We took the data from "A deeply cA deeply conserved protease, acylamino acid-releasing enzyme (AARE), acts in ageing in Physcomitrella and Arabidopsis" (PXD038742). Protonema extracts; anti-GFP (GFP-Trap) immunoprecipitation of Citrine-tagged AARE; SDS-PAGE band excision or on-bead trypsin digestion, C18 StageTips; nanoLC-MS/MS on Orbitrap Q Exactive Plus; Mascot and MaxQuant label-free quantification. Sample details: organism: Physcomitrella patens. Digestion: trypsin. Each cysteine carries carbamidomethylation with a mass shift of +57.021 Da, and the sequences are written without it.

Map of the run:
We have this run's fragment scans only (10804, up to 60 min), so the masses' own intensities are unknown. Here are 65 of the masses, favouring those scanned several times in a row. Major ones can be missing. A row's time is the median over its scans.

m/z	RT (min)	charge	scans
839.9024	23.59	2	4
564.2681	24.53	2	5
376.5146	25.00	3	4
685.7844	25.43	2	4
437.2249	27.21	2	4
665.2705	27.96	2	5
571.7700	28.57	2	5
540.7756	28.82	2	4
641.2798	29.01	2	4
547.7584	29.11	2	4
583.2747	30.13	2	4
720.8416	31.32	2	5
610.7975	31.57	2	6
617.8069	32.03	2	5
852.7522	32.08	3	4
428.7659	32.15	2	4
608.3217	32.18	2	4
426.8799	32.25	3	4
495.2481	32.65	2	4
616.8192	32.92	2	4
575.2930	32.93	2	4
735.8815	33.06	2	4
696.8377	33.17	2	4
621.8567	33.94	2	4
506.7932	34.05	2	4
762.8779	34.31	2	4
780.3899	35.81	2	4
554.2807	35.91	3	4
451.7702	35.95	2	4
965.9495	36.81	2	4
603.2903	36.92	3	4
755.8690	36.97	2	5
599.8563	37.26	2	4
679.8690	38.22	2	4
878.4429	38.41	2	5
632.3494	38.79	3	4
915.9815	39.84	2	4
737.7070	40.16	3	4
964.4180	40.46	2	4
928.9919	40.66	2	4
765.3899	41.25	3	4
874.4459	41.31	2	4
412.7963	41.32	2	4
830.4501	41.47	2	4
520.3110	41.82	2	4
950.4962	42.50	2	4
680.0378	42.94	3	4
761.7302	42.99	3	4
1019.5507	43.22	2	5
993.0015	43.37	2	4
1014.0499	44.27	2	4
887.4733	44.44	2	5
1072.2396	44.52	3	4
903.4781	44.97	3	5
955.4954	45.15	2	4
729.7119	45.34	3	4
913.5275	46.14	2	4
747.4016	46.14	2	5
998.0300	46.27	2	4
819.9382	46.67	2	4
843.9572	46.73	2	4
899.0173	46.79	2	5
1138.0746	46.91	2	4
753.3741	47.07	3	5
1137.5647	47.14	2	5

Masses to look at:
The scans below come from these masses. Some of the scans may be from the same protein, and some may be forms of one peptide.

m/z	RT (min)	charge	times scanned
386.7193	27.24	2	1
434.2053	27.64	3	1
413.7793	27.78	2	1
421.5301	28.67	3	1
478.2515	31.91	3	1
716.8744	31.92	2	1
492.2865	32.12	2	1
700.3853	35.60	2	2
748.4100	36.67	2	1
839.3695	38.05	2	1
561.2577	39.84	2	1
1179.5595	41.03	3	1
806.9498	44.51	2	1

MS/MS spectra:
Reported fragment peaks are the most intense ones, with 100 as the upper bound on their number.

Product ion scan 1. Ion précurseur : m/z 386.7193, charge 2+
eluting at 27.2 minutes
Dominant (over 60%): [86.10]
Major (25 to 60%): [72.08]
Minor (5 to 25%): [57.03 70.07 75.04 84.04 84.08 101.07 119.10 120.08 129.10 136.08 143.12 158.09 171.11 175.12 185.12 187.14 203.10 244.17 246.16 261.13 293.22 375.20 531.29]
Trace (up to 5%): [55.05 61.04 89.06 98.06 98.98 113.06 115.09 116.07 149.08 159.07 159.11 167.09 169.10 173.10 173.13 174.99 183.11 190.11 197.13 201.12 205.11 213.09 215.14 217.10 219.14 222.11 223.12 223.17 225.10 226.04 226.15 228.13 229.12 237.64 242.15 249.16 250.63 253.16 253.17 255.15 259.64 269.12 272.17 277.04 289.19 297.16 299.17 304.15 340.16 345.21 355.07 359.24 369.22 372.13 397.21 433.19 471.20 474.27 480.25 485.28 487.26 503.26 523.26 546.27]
Peak labels: 175.12: y1 +R, 246.16: y2 +A, 375.20: y3 +E, 474.27: y4 +V, 237.64: y4²⁺, 531.29: y5 +G, 242.15: b3 +GAL, 299.17: b4 +G, 158.09: y1-NH3, 229.12: y4-NH3²⁺, 101.07: a2, 143.12: internal LG-CO, 171.11: internal LG, 72.08: Imm-V, 84.04: Imm-E-H2O, 86.10: Imm-L/I
Likeliest peptide: GALGVEAR
Certainty: 0.95
From: RRM domain-containing protein (LOC112288940, A0A2K1JW88, Physcomitrium patens)

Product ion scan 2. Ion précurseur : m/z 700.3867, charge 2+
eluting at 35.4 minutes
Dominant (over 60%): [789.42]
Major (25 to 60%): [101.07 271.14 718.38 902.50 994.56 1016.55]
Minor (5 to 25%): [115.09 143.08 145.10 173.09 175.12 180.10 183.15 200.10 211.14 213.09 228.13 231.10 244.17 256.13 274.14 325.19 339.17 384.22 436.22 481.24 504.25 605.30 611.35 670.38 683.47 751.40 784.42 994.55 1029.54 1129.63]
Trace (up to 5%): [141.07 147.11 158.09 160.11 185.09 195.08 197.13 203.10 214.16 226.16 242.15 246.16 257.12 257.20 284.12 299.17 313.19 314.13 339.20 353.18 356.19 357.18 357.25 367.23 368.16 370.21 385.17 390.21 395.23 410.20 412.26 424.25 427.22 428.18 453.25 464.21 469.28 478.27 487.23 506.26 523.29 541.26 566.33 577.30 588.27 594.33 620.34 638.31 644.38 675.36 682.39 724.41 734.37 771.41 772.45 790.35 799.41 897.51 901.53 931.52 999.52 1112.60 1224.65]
Peak labels: 175.12: y1 +R, 246.16: y2 +A, 390.21: y4 +GS, 504.25: y5 +N, 605.30: y6 +T, 718.38: y7 +L, 789.42: y8 +A, 902.50: y9 +I, 1016.55: y10 +N, 1129.63: y11 +L, 143.08: b2 +AA, 271.14: b3 +Q, 384.22: b4 +L, 611.35: b6 +NI, 682.39: b7 +A, 158.09: y1-NH3, 487.23: y5-NH3, 588.27: y6-NH3, 771.41: y8-H2O, 999.52: y10-NH3, 1112.60: y11-NH3, 620.34: y12-H2O²⁺, 481.24: b5-NH3, 594.33: b6-NH3, 115.09: a2, 200.10: internal AQ, 214.16: internal QL-CO, 228.13: internal LN, 242.15: internal QL, 299.17: internal NIA, 313.19: internal AQL, 356.19: internal QLN, 412.26: internal LNIA, 469.28: internal QLNI, 101.07: Imm-Q
Likeliest peptide: AAQLNIALTNGSAR
Certainty: 0.99
From: Ribosomal protein L32e (LOC112291553, A9U4B4, Physcomitrium patens)
Apparently also in the isolation window: TATEPLNPSELPK (2+), giving 147.11: y1, 173.09: b2, 244.17: y2, 274.14: b3, 357.25: y3, 670.38: y6, 784.42: y7, 897.51: y8, 994.56: y9, 1224.65: y11

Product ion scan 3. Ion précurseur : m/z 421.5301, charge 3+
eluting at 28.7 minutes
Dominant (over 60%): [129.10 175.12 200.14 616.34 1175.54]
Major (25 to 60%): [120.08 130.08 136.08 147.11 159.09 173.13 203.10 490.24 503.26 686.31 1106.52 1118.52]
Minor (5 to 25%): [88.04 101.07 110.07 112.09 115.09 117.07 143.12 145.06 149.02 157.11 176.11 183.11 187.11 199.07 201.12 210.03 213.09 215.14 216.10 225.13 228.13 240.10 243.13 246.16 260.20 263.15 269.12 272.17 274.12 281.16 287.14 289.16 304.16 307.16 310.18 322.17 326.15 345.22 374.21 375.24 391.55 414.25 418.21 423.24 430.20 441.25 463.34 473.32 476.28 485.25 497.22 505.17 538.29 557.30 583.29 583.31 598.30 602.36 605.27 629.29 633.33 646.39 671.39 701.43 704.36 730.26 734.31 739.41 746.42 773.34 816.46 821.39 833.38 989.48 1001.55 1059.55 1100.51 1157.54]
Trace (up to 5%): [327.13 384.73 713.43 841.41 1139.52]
Peak labels: 175.12: y1 +R, 304.16: y2 +E, 490.24: y3 +W, 605.27: y4 +D, 734.31: y5 +E, 833.38: y6 +V, 989.48: y7 +R, 1118.52: y8 +E, 1175.54: y9 +G, 145.06: b2 +SG, 430.20: b4 +ER, 773.34: b7 +VED, 157.11: y1-H2O, 287.14: y2-NH3, 1100.51: y8-H2O, 1157.54: y9-H2O, 117.07: a2, 88.04: Imm-D, 112.09: Imm-R-NH3, 159.09: Imm-W
Likeliest peptide: SGERVEDWER
Certainty: 0.99
From: a variant or close relative of RRM domain-containing protein (LOC112288940, A0A2K1JW88, Physcomitrium patens)

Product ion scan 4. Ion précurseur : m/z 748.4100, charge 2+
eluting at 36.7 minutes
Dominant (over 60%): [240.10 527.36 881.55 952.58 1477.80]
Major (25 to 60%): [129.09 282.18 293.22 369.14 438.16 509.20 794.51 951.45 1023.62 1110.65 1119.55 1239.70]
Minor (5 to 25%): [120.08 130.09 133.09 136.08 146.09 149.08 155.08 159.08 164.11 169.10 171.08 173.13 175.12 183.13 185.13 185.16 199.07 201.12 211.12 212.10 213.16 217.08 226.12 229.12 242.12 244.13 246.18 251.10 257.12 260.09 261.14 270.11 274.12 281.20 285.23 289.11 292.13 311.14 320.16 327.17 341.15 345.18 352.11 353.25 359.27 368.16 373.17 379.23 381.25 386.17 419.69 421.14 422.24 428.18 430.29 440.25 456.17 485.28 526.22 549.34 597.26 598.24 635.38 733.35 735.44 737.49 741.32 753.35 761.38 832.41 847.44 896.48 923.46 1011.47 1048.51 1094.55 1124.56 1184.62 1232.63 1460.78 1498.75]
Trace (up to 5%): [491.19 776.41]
Peak labels: 246.18: y2 +VK, 359.27: y3 +I, 527.36: y5 +PA, 737.49: y7 +PL, 794.51: y8 +G, 881.55: y9 +S, 952.58: y10 +A, 1023.62: y11 +A, 1110.65: y12 +S, 1239.70: y13 +E, 257.12: b2 +QQ, 386.17: b3 +E, 130.09: y1-NH3, 240.10: b2-NH3, 368.16: b3-H2O, 369.14: b3-NH3, 456.17: b4-NH3, 526.22: b5-H2O, 597.26: b6-H2O, 598.24: b6-NH3, 741.32: b8-H2O, 951.45: b10-H2O, 1048.51: b11-H2O, 1119.55: b12-H2O, 1232.63: b13-H2O, 155.08: internal GP, 169.10: internal PA, 185.13: internal AI, 199.07: internal ES-H2O, 217.08: internal ES, 242.12: internal SGP, 282.18: internal LPA, 379.23: internal PLPA, 381.25: internal PAIV
Likeliest peptide: QQESAASGPLPAIVK
Certainty: 0.99
From: MI domain-containing protein (LOC112291810, A0A2K1JIH5, Physcomitrium patens)

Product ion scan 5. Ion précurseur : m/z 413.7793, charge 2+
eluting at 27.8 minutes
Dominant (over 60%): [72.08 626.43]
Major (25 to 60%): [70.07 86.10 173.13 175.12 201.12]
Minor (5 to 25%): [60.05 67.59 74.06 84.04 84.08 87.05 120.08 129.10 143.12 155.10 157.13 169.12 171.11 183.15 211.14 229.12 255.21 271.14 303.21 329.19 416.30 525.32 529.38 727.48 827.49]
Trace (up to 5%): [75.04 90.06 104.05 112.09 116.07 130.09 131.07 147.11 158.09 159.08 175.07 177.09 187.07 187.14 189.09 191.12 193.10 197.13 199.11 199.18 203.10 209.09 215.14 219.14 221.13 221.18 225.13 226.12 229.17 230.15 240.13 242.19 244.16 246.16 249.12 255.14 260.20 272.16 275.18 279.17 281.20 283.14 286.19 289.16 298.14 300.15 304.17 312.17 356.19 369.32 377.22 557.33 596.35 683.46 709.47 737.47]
Peak labels: 175.12: y1 +R, 303.21: y2 +K, 416.30: y3 +I, 529.38: y4 +L, 626.43: y5 +P, 727.48: y6 +T, 201.12: b2 +VT, 158.09: y1-NH3, 286.19: y2-NH3, 709.47: y6-H2O, 173.13: a2, 171.11: internal TP-CO, 183.15: internal PL-CO, 199.11: internal TP, 211.14: internal PL, 242.19: internal IK, 70.07: Imm-P, 72.08: Imm-V, 74.06: Imm-T, 84.08: Imm-K-NH3, 86.10: Imm-L/I, 112.09: Imm-R-NH3
Likeliest peptide: VTPLIKR
Certainty: 0.98
From: Ribosomal protein L32e (LOC112291553, A9U4B4, Physcomitrium patens)

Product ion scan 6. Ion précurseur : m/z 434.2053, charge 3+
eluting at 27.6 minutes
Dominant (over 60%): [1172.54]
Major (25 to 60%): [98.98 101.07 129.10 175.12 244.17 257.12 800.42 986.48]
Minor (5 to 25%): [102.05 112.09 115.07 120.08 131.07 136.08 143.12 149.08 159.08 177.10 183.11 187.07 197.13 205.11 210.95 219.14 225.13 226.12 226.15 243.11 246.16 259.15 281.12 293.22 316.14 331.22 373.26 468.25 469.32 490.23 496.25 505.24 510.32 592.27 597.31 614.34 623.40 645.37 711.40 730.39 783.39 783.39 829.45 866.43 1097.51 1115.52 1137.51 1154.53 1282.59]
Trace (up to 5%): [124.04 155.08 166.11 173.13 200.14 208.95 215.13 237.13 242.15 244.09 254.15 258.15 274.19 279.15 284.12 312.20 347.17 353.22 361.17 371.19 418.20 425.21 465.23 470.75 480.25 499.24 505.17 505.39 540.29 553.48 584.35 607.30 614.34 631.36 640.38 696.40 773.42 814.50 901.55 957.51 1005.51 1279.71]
Peak labels: 175.12: y1 +R, 331.22: y2 +R, 166.11: y2²⁺, 614.34: y5 +GPE, 800.42: y6 +W, 465.23: y7²⁺ +E, 986.48: y8 +G, 1115.52: y9 +E, 1172.54: y10 +G, 540.29: y4-NH3, 597.31: y5-NH3, 783.39: y6-NH3, 1097.51: y9-H2O, 1154.53: y10-H2O, 101.07: a2, 244.09: internal GEG, 102.05: Imm-E, 112.09: Imm-R-NH3
Likeliest peptide: GAGEGEWGPERR
Certainty: 0.99
From: RRM domain-containing protein (LOC112288940, A0A2K1JW88, Physcomitrium patens)

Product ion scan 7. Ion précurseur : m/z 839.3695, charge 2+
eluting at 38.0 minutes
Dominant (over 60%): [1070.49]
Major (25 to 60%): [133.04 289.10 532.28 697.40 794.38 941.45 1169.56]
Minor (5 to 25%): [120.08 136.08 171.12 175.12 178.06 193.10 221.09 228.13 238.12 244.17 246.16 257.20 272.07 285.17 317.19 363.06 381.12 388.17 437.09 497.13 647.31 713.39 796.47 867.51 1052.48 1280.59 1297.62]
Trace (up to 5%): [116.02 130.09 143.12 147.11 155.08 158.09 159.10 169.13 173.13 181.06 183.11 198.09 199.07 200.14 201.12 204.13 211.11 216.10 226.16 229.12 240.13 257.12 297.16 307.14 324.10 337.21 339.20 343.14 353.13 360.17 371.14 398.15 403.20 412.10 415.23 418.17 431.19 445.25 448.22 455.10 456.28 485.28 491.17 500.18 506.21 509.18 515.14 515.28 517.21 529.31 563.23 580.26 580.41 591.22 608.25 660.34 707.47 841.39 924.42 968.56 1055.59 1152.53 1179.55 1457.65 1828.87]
Peak labels: 175.12: y1 +R, 246.16: y2 +A, 317.19: y3 +A, 445.25: y4 +Q, 532.28: y5 +S, 647.31: y6 +D, 794.38: y7 +F, 941.45: y8 +F, 1070.49: y9 +E, 1169.56: y10 +V, 1297.62: y11 +Q, 1457.65: y12 +C, 221.09: b2 +GY, 381.12: b3 +C, 509.18: b4 +Q, 608.25: b5 +V, 158.09: y1-NH3, 924.42: y8-NH3, 1052.48: y9-H2O, 1152.53: y10-NH3, 1280.59: y11-NH3, 491.17: b4-H2O, 591.22: b5-NH3, 193.10: a2, 353.13: a3, 580.26: a5, 198.09: internal SQ-H2O, 200.14: internal QV-CO, 216.10: internal SQ, 228.13: internal QV, 289.10: internal CQ, 324.10: internal YC, 388.17: internal CQV, 517.21: internal CQVE, 120.08: Imm-F, 133.04: Imm-C(cam), 136.08: Imm-Y
Likeliest peptide: GYCQVEFFDSQAAR
Certainty: 0.99
From: RRM domain-containing protein (LOC112288940, A0A2K1JW88, Physcomitrium patens)

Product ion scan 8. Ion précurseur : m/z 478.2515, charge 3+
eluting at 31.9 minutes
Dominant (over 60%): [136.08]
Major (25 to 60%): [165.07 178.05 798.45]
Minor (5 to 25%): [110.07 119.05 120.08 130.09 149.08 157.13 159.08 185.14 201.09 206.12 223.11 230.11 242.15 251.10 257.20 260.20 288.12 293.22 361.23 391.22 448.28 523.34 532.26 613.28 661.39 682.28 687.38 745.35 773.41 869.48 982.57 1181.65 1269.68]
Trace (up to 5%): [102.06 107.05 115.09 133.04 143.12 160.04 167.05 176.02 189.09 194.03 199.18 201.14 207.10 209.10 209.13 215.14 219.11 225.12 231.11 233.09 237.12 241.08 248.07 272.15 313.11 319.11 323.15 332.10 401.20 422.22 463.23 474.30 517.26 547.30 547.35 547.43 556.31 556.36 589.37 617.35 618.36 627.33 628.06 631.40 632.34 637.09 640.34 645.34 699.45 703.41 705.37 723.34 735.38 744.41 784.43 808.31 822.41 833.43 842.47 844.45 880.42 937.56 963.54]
Peak labels: 260.20: y2 +LK, 448.28: y4 +ST, 547.35: y5 +V, 661.39: y6 +N, 798.45: y7 +H, 869.48: y8 +A, 982.57: y9 +I, 556.31: y10²⁺ +E, 1269.68: y12 +SA, 251.10: b2 +YS, 130.09: y1-NH3, 547.30: y10-H2O²⁺, 233.09: b2-H2O, 223.11: a2, 288.12: internal SAE, 323.15: internal AHN, 401.20: internal SAEI, 102.06: Imm-E, 110.07: Imm-H, 136.08: Imm-Y
Likeliest peptide: YSAEIAHNVSTLK
Certainty: 0.99
From: Ribosomal protein L32e (LOC112291553, A9U4B4, Physcomitrium patens)

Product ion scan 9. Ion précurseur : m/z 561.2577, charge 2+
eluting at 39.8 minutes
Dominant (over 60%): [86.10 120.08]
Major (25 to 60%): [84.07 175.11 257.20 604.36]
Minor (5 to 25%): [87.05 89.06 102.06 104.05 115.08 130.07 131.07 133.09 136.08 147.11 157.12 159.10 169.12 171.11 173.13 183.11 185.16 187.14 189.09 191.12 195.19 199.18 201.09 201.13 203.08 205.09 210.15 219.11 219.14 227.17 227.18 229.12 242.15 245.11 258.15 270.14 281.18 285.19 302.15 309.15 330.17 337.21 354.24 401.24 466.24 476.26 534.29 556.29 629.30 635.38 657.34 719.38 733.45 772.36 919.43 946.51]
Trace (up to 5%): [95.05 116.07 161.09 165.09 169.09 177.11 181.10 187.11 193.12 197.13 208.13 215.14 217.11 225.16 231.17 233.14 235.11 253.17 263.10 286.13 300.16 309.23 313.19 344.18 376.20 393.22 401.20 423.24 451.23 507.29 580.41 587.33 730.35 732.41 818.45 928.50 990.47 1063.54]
Peak labels: 393.22: y3 +FAR, 556.29: y4 +Y, 657.34: y5 +T, 772.36: y6 +D, 919.43: y7 +F, 990.47: y8 +A, 203.08: b2 +MA, 376.20: y3-NH3, 104.05: Imm-M, 120.08: Imm-F, 136.08: Imm-Y
Likeliest peptide: MAFDTYFAR
Certainty: 0.99
From: MI domain-containing protein (LOC112291810, A0A2K1JIH5, Physcomitrium patens)

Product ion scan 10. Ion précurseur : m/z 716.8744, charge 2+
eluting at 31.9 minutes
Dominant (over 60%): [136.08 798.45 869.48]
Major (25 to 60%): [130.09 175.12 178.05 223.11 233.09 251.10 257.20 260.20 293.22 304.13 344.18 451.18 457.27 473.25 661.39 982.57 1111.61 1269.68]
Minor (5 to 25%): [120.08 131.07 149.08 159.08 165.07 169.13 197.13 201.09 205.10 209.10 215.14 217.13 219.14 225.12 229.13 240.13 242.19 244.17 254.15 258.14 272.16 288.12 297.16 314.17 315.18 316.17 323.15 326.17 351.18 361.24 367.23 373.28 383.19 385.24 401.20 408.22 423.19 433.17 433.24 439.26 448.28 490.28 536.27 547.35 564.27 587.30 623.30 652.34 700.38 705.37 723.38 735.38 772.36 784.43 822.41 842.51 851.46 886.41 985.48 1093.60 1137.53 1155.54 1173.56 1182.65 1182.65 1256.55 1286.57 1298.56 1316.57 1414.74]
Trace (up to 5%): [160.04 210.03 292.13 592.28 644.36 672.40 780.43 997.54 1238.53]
Same neutral mass as scan 8, at another charge and at about the same time. Shared peaks include scan 8's y2, y4, y5, y6, y7, y8, y9 and y12.
Peak labels: 260.20: y2 +LK, 361.24: y3 +T, 448.28: y4 +S, 547.35: y5 +V, 661.39: y6 +N, 798.45: y7 +H, 869.48: y8 +A, 982.57: y9 +I, 1111.61: y10 +E, 1182.65: y11 +A, 1269.68: y12 +S, 251.10: b2 +YS, 451.18: b4 +AE, 564.27: b5 +I, 772.36: b7 +AH, 886.41: b8 +N, 985.48: b9 +V, 1173.56: b11 +ST, 130.09: y1-NH3, 242.19: y2-H2O, 644.36: y6-NH3, 780.43: y7-H2O, 1093.60: y10-H2O, 233.09: b2-H2O, 304.13: b3-H2O, 433.17: b4-H2O, 1155.54: b11-H2O, 223.11: a2, 423.19: a4, 536.27: a5, 197.13: internal TL-H2O, 201.09: internal AE, 209.10: internal AH, 215.14: internal TL, 288.12: internal SAE, 314.17: internal AEI, 323.15: internal AHN, 351.18: internal HNV, 401.20: internal SAEI, 136.08: Imm-Y
Likeliest peptide: YSAEIAHNVSTLK
Certainty: 0.99
From: Ribosomal protein L32e (LOC112291553, A9U4B4, Physcomitrium patens)

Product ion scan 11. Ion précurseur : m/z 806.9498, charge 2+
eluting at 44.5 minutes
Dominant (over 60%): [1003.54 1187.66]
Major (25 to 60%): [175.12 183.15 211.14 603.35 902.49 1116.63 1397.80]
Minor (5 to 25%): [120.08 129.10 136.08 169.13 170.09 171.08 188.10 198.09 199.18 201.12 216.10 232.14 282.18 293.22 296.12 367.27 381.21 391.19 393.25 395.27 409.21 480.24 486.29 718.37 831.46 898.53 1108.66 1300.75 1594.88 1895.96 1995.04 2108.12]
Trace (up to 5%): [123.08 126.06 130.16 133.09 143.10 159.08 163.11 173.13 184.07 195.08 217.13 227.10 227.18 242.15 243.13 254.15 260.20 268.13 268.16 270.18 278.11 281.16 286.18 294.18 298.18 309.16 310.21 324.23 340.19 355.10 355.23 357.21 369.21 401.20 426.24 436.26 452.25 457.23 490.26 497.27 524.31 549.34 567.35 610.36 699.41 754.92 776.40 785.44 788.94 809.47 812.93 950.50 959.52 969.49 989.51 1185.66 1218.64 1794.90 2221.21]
Peak labels: 175.12: y1 +R, 391.19: y3 +TD, 490.26: y4 +V, 603.35: y5 +L, 718.37: y6 +D, 831.46: y7 +L, 902.49: y8 +A, 1003.54: y9 +T, 1116.63: y10 +I, 1187.66: y11 +A, 1300.75: y12 +I, 1397.80: y13 +P, 699.41: y13²⁺, 216.10: b2 +QS, 426.24: b4 +PI, 497.27: b5 +A, 610.36: b6 +I, 198.09: b2-H2O, 296.12: b3-NH3, 409.21: b4-NH3, 480.24: b5-NH3, 188.10: a2, 173.13: internal VT-CO, 183.15: internal PI-CO, 201.12: internal VT, 211.14: internal PI, 268.16: internal AIT-H2O, 282.18: internal PIA, 286.18: internal AIT, 298.18: internal SPI, 357.21: internal AITA, 369.21: internal SPIA, 395.27: internal PIAI, 401.20: internal TALD, 567.35: internal PIAITA
Likeliest peptide: QSPIAITALDLVTDR
Certainty: 0.99
From: Carbonic anhydrase (LOC112278061, A0A7I4FIW7, Physcomitrium patens)
Apparently also in the isolation window: VPIIVTGNDFSTLYAPLIRDGR (3+), giving 232.14: y2, 310.21: b3, 1895.96: y17, 1995.04: y18, 2108.12: y19, 2221.21: y20

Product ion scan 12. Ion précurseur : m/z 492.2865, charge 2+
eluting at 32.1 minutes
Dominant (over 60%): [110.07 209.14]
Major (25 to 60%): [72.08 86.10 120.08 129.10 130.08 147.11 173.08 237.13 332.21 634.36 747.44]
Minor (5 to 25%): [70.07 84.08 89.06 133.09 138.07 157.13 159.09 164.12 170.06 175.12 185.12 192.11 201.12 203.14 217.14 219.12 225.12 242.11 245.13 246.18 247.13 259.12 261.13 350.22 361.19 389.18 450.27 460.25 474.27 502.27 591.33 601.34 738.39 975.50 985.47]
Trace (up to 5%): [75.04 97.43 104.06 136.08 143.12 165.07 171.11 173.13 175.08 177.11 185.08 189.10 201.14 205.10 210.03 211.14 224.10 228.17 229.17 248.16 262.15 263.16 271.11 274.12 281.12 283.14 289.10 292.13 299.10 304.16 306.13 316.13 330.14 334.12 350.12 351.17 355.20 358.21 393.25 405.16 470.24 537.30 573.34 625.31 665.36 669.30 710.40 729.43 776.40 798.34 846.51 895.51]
Peak labels: 147.11: y1 +K, 246.18: y2 +V, 393.25: y3 +F, 450.27: y4 +G, 537.30: y5 +S, 634.36: y6 +P, 747.44: y7 +L, 846.51: y8 +V, 237.13: b2 +HV, 350.22: b3 +L, 591.33: b6 +PSG, 738.39: b7 +F, 129.10: y1-H2O, 130.08: y1-NH3, 228.17: y2-H2O, 729.43: y7-H2O, 219.12: b2-H2O, 332.21: b3-H2O, 209.14: a2, 710.40: a7, 205.10: internal GF, 211.14: internal LP, 224.10: internal PSG-H2O, 242.11: internal PSG, 274.12: internal SGF-H2O, 292.13: internal SGF, 304.16: internal GFV, 355.20: internal LPSG, 389.18: internal PSGF, 70.07: Imm-P, 72.08: Imm-V, 84.08: Imm-K-NH3, 86.10: Imm-L/I, 110.07: Imm-H, 120.08: Imm-F
Likeliest peptide: HVLPSGFVK
Certainty: 0.99
From: Ribosomal protein L32e (LOC112291553, A9U4B4, Physcomitrium patens)

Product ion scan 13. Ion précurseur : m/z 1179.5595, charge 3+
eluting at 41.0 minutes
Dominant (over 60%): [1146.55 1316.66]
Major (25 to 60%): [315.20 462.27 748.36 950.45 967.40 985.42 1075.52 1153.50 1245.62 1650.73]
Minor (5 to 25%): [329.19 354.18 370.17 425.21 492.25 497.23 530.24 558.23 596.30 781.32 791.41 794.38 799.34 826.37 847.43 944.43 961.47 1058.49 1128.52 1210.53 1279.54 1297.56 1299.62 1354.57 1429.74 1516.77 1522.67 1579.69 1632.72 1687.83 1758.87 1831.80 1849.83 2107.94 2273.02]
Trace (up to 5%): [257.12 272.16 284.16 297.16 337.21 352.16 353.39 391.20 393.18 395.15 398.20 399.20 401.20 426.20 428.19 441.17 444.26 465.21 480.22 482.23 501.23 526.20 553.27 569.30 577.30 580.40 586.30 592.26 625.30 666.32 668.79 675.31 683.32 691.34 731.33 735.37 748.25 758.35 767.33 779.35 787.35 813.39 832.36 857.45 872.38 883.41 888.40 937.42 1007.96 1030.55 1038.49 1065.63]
Peak labels: 315.20: y3 +PAK, 462.27: y4 +F, 577.30: y5 +D, 691.34: y6 +N, 748.36: y7 +G, 847.43: y8 +V, 961.47: y9 +N, 1075.52: y10 +N, 1146.55: y11 +A, 1245.62: y12 +V, 1316.66: y13 +A, 1429.74: y14 +L, 1516.77: y15 +S, 1687.83: y17 +GN, 1758.87: y18 +A, 558.23: b5, 799.34: b8 +PGS, 985.42: b9 +W, 1153.50: b11 +PA, 1210.53: b12 +G, 1297.56: b13 +S, 1354.57: b14 +G, 1522.67: b16 +PA, 1579.69: b17 +G, 1650.73: b18 +A, 1849.83: b20 +QA, 2107.94: b23 +GNS, 444.26: y4-H2O, 731.33: y7-NH3, 1058.49: y10-NH3, 781.32: b8-H2O, 967.40: b9-H2O, 1279.54: b13-H2O, 668.79: b14-H2O²⁺, 1632.72: b18-H2O, 1831.80: b20-H2O, 530.24: a5, 257.12: internal GAQ, 272.16: internal SLA, 297.16: internal PAGA, 370.17: internal PAGSG, 399.20: internal VANN, 425.21: internal PAGAQ, 428.19: internal PGSW
Likeliest peptide: SEGFHPGSWPAGSGPAGAQAGNSLAVANNVGNDFPAK
Certainty: 0.99
From: RRM domain-containing protein (LOC112288940, A0A2K1JW88, Physcomitrium patens)

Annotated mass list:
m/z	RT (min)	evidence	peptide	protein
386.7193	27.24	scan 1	GALGVEAR	RRM domain-containing protein (A0A2K1JW88)
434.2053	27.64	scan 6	GAGEGEWGPERR	RRM domain-containing protein (A0A2K1JW88)
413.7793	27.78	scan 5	VTPLIKR	Ribosomal protein L32e (A9U4B4)
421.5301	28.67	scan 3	SGERVEDWER	a variant or close relative of RRM domain-containing protein (A0A2K1JW88)
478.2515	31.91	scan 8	YSAEIAHNVSTLK	Ribosomal protein L32e (A9U4B4)
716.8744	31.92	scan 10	YSAEIAHNVSTLK	Ribosomal protein L32e (A9U4B4)
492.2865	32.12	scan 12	HVLPSGFVK	Ribosomal protein L32e (A9U4B4)
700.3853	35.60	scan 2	AAQLNIALTNGSAR	Ribosomal protein L32e (A9U4B4)
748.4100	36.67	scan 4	QQESAASGPLPAIVK	MI domain-containing protein (A0A2K1JIH5)
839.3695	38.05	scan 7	GYCQVEFFDSQAAR	RRM domain-containing protein (A0A2K1JW88)
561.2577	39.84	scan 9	MAFDTYFAR	MI domain-containing protein (A0A2K1JIH5)
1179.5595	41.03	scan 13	SEGFHPGSWPAGSGPAGAQAGNSLAVANNVGNDFPAK	RRM domain-containing protein (A0A2K1JW88)
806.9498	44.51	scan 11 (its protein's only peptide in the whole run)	QSPIAITALDLVTDR	Carbonic anhydrase (A0A7I4FIW7) (rests on one peptide)

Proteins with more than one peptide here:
- Scans 1, 3, 6, 7 and 13: 5 peptides of RRM domain-containing protein (LOC112288940, A0A2K1JW88, Physcomitrium patens) or of its close relatives.
- Scans 2, 5, 8, 10 and 12: 4 peptides of Ribosomal protein L32e (LOC112291553, A9U4B4, Physcomitrium patens). These scans cover residues 2-8, 66-74, 93-105 and 113-126 of its 133 residues.
- Scans 4 and 9: 2 peptides of MI domain-containing protein (LOC112291810, A0A2K1JIH5, Physcomitrium patens). These scans cover residues 208-222 and 430-438 of its 857 residues.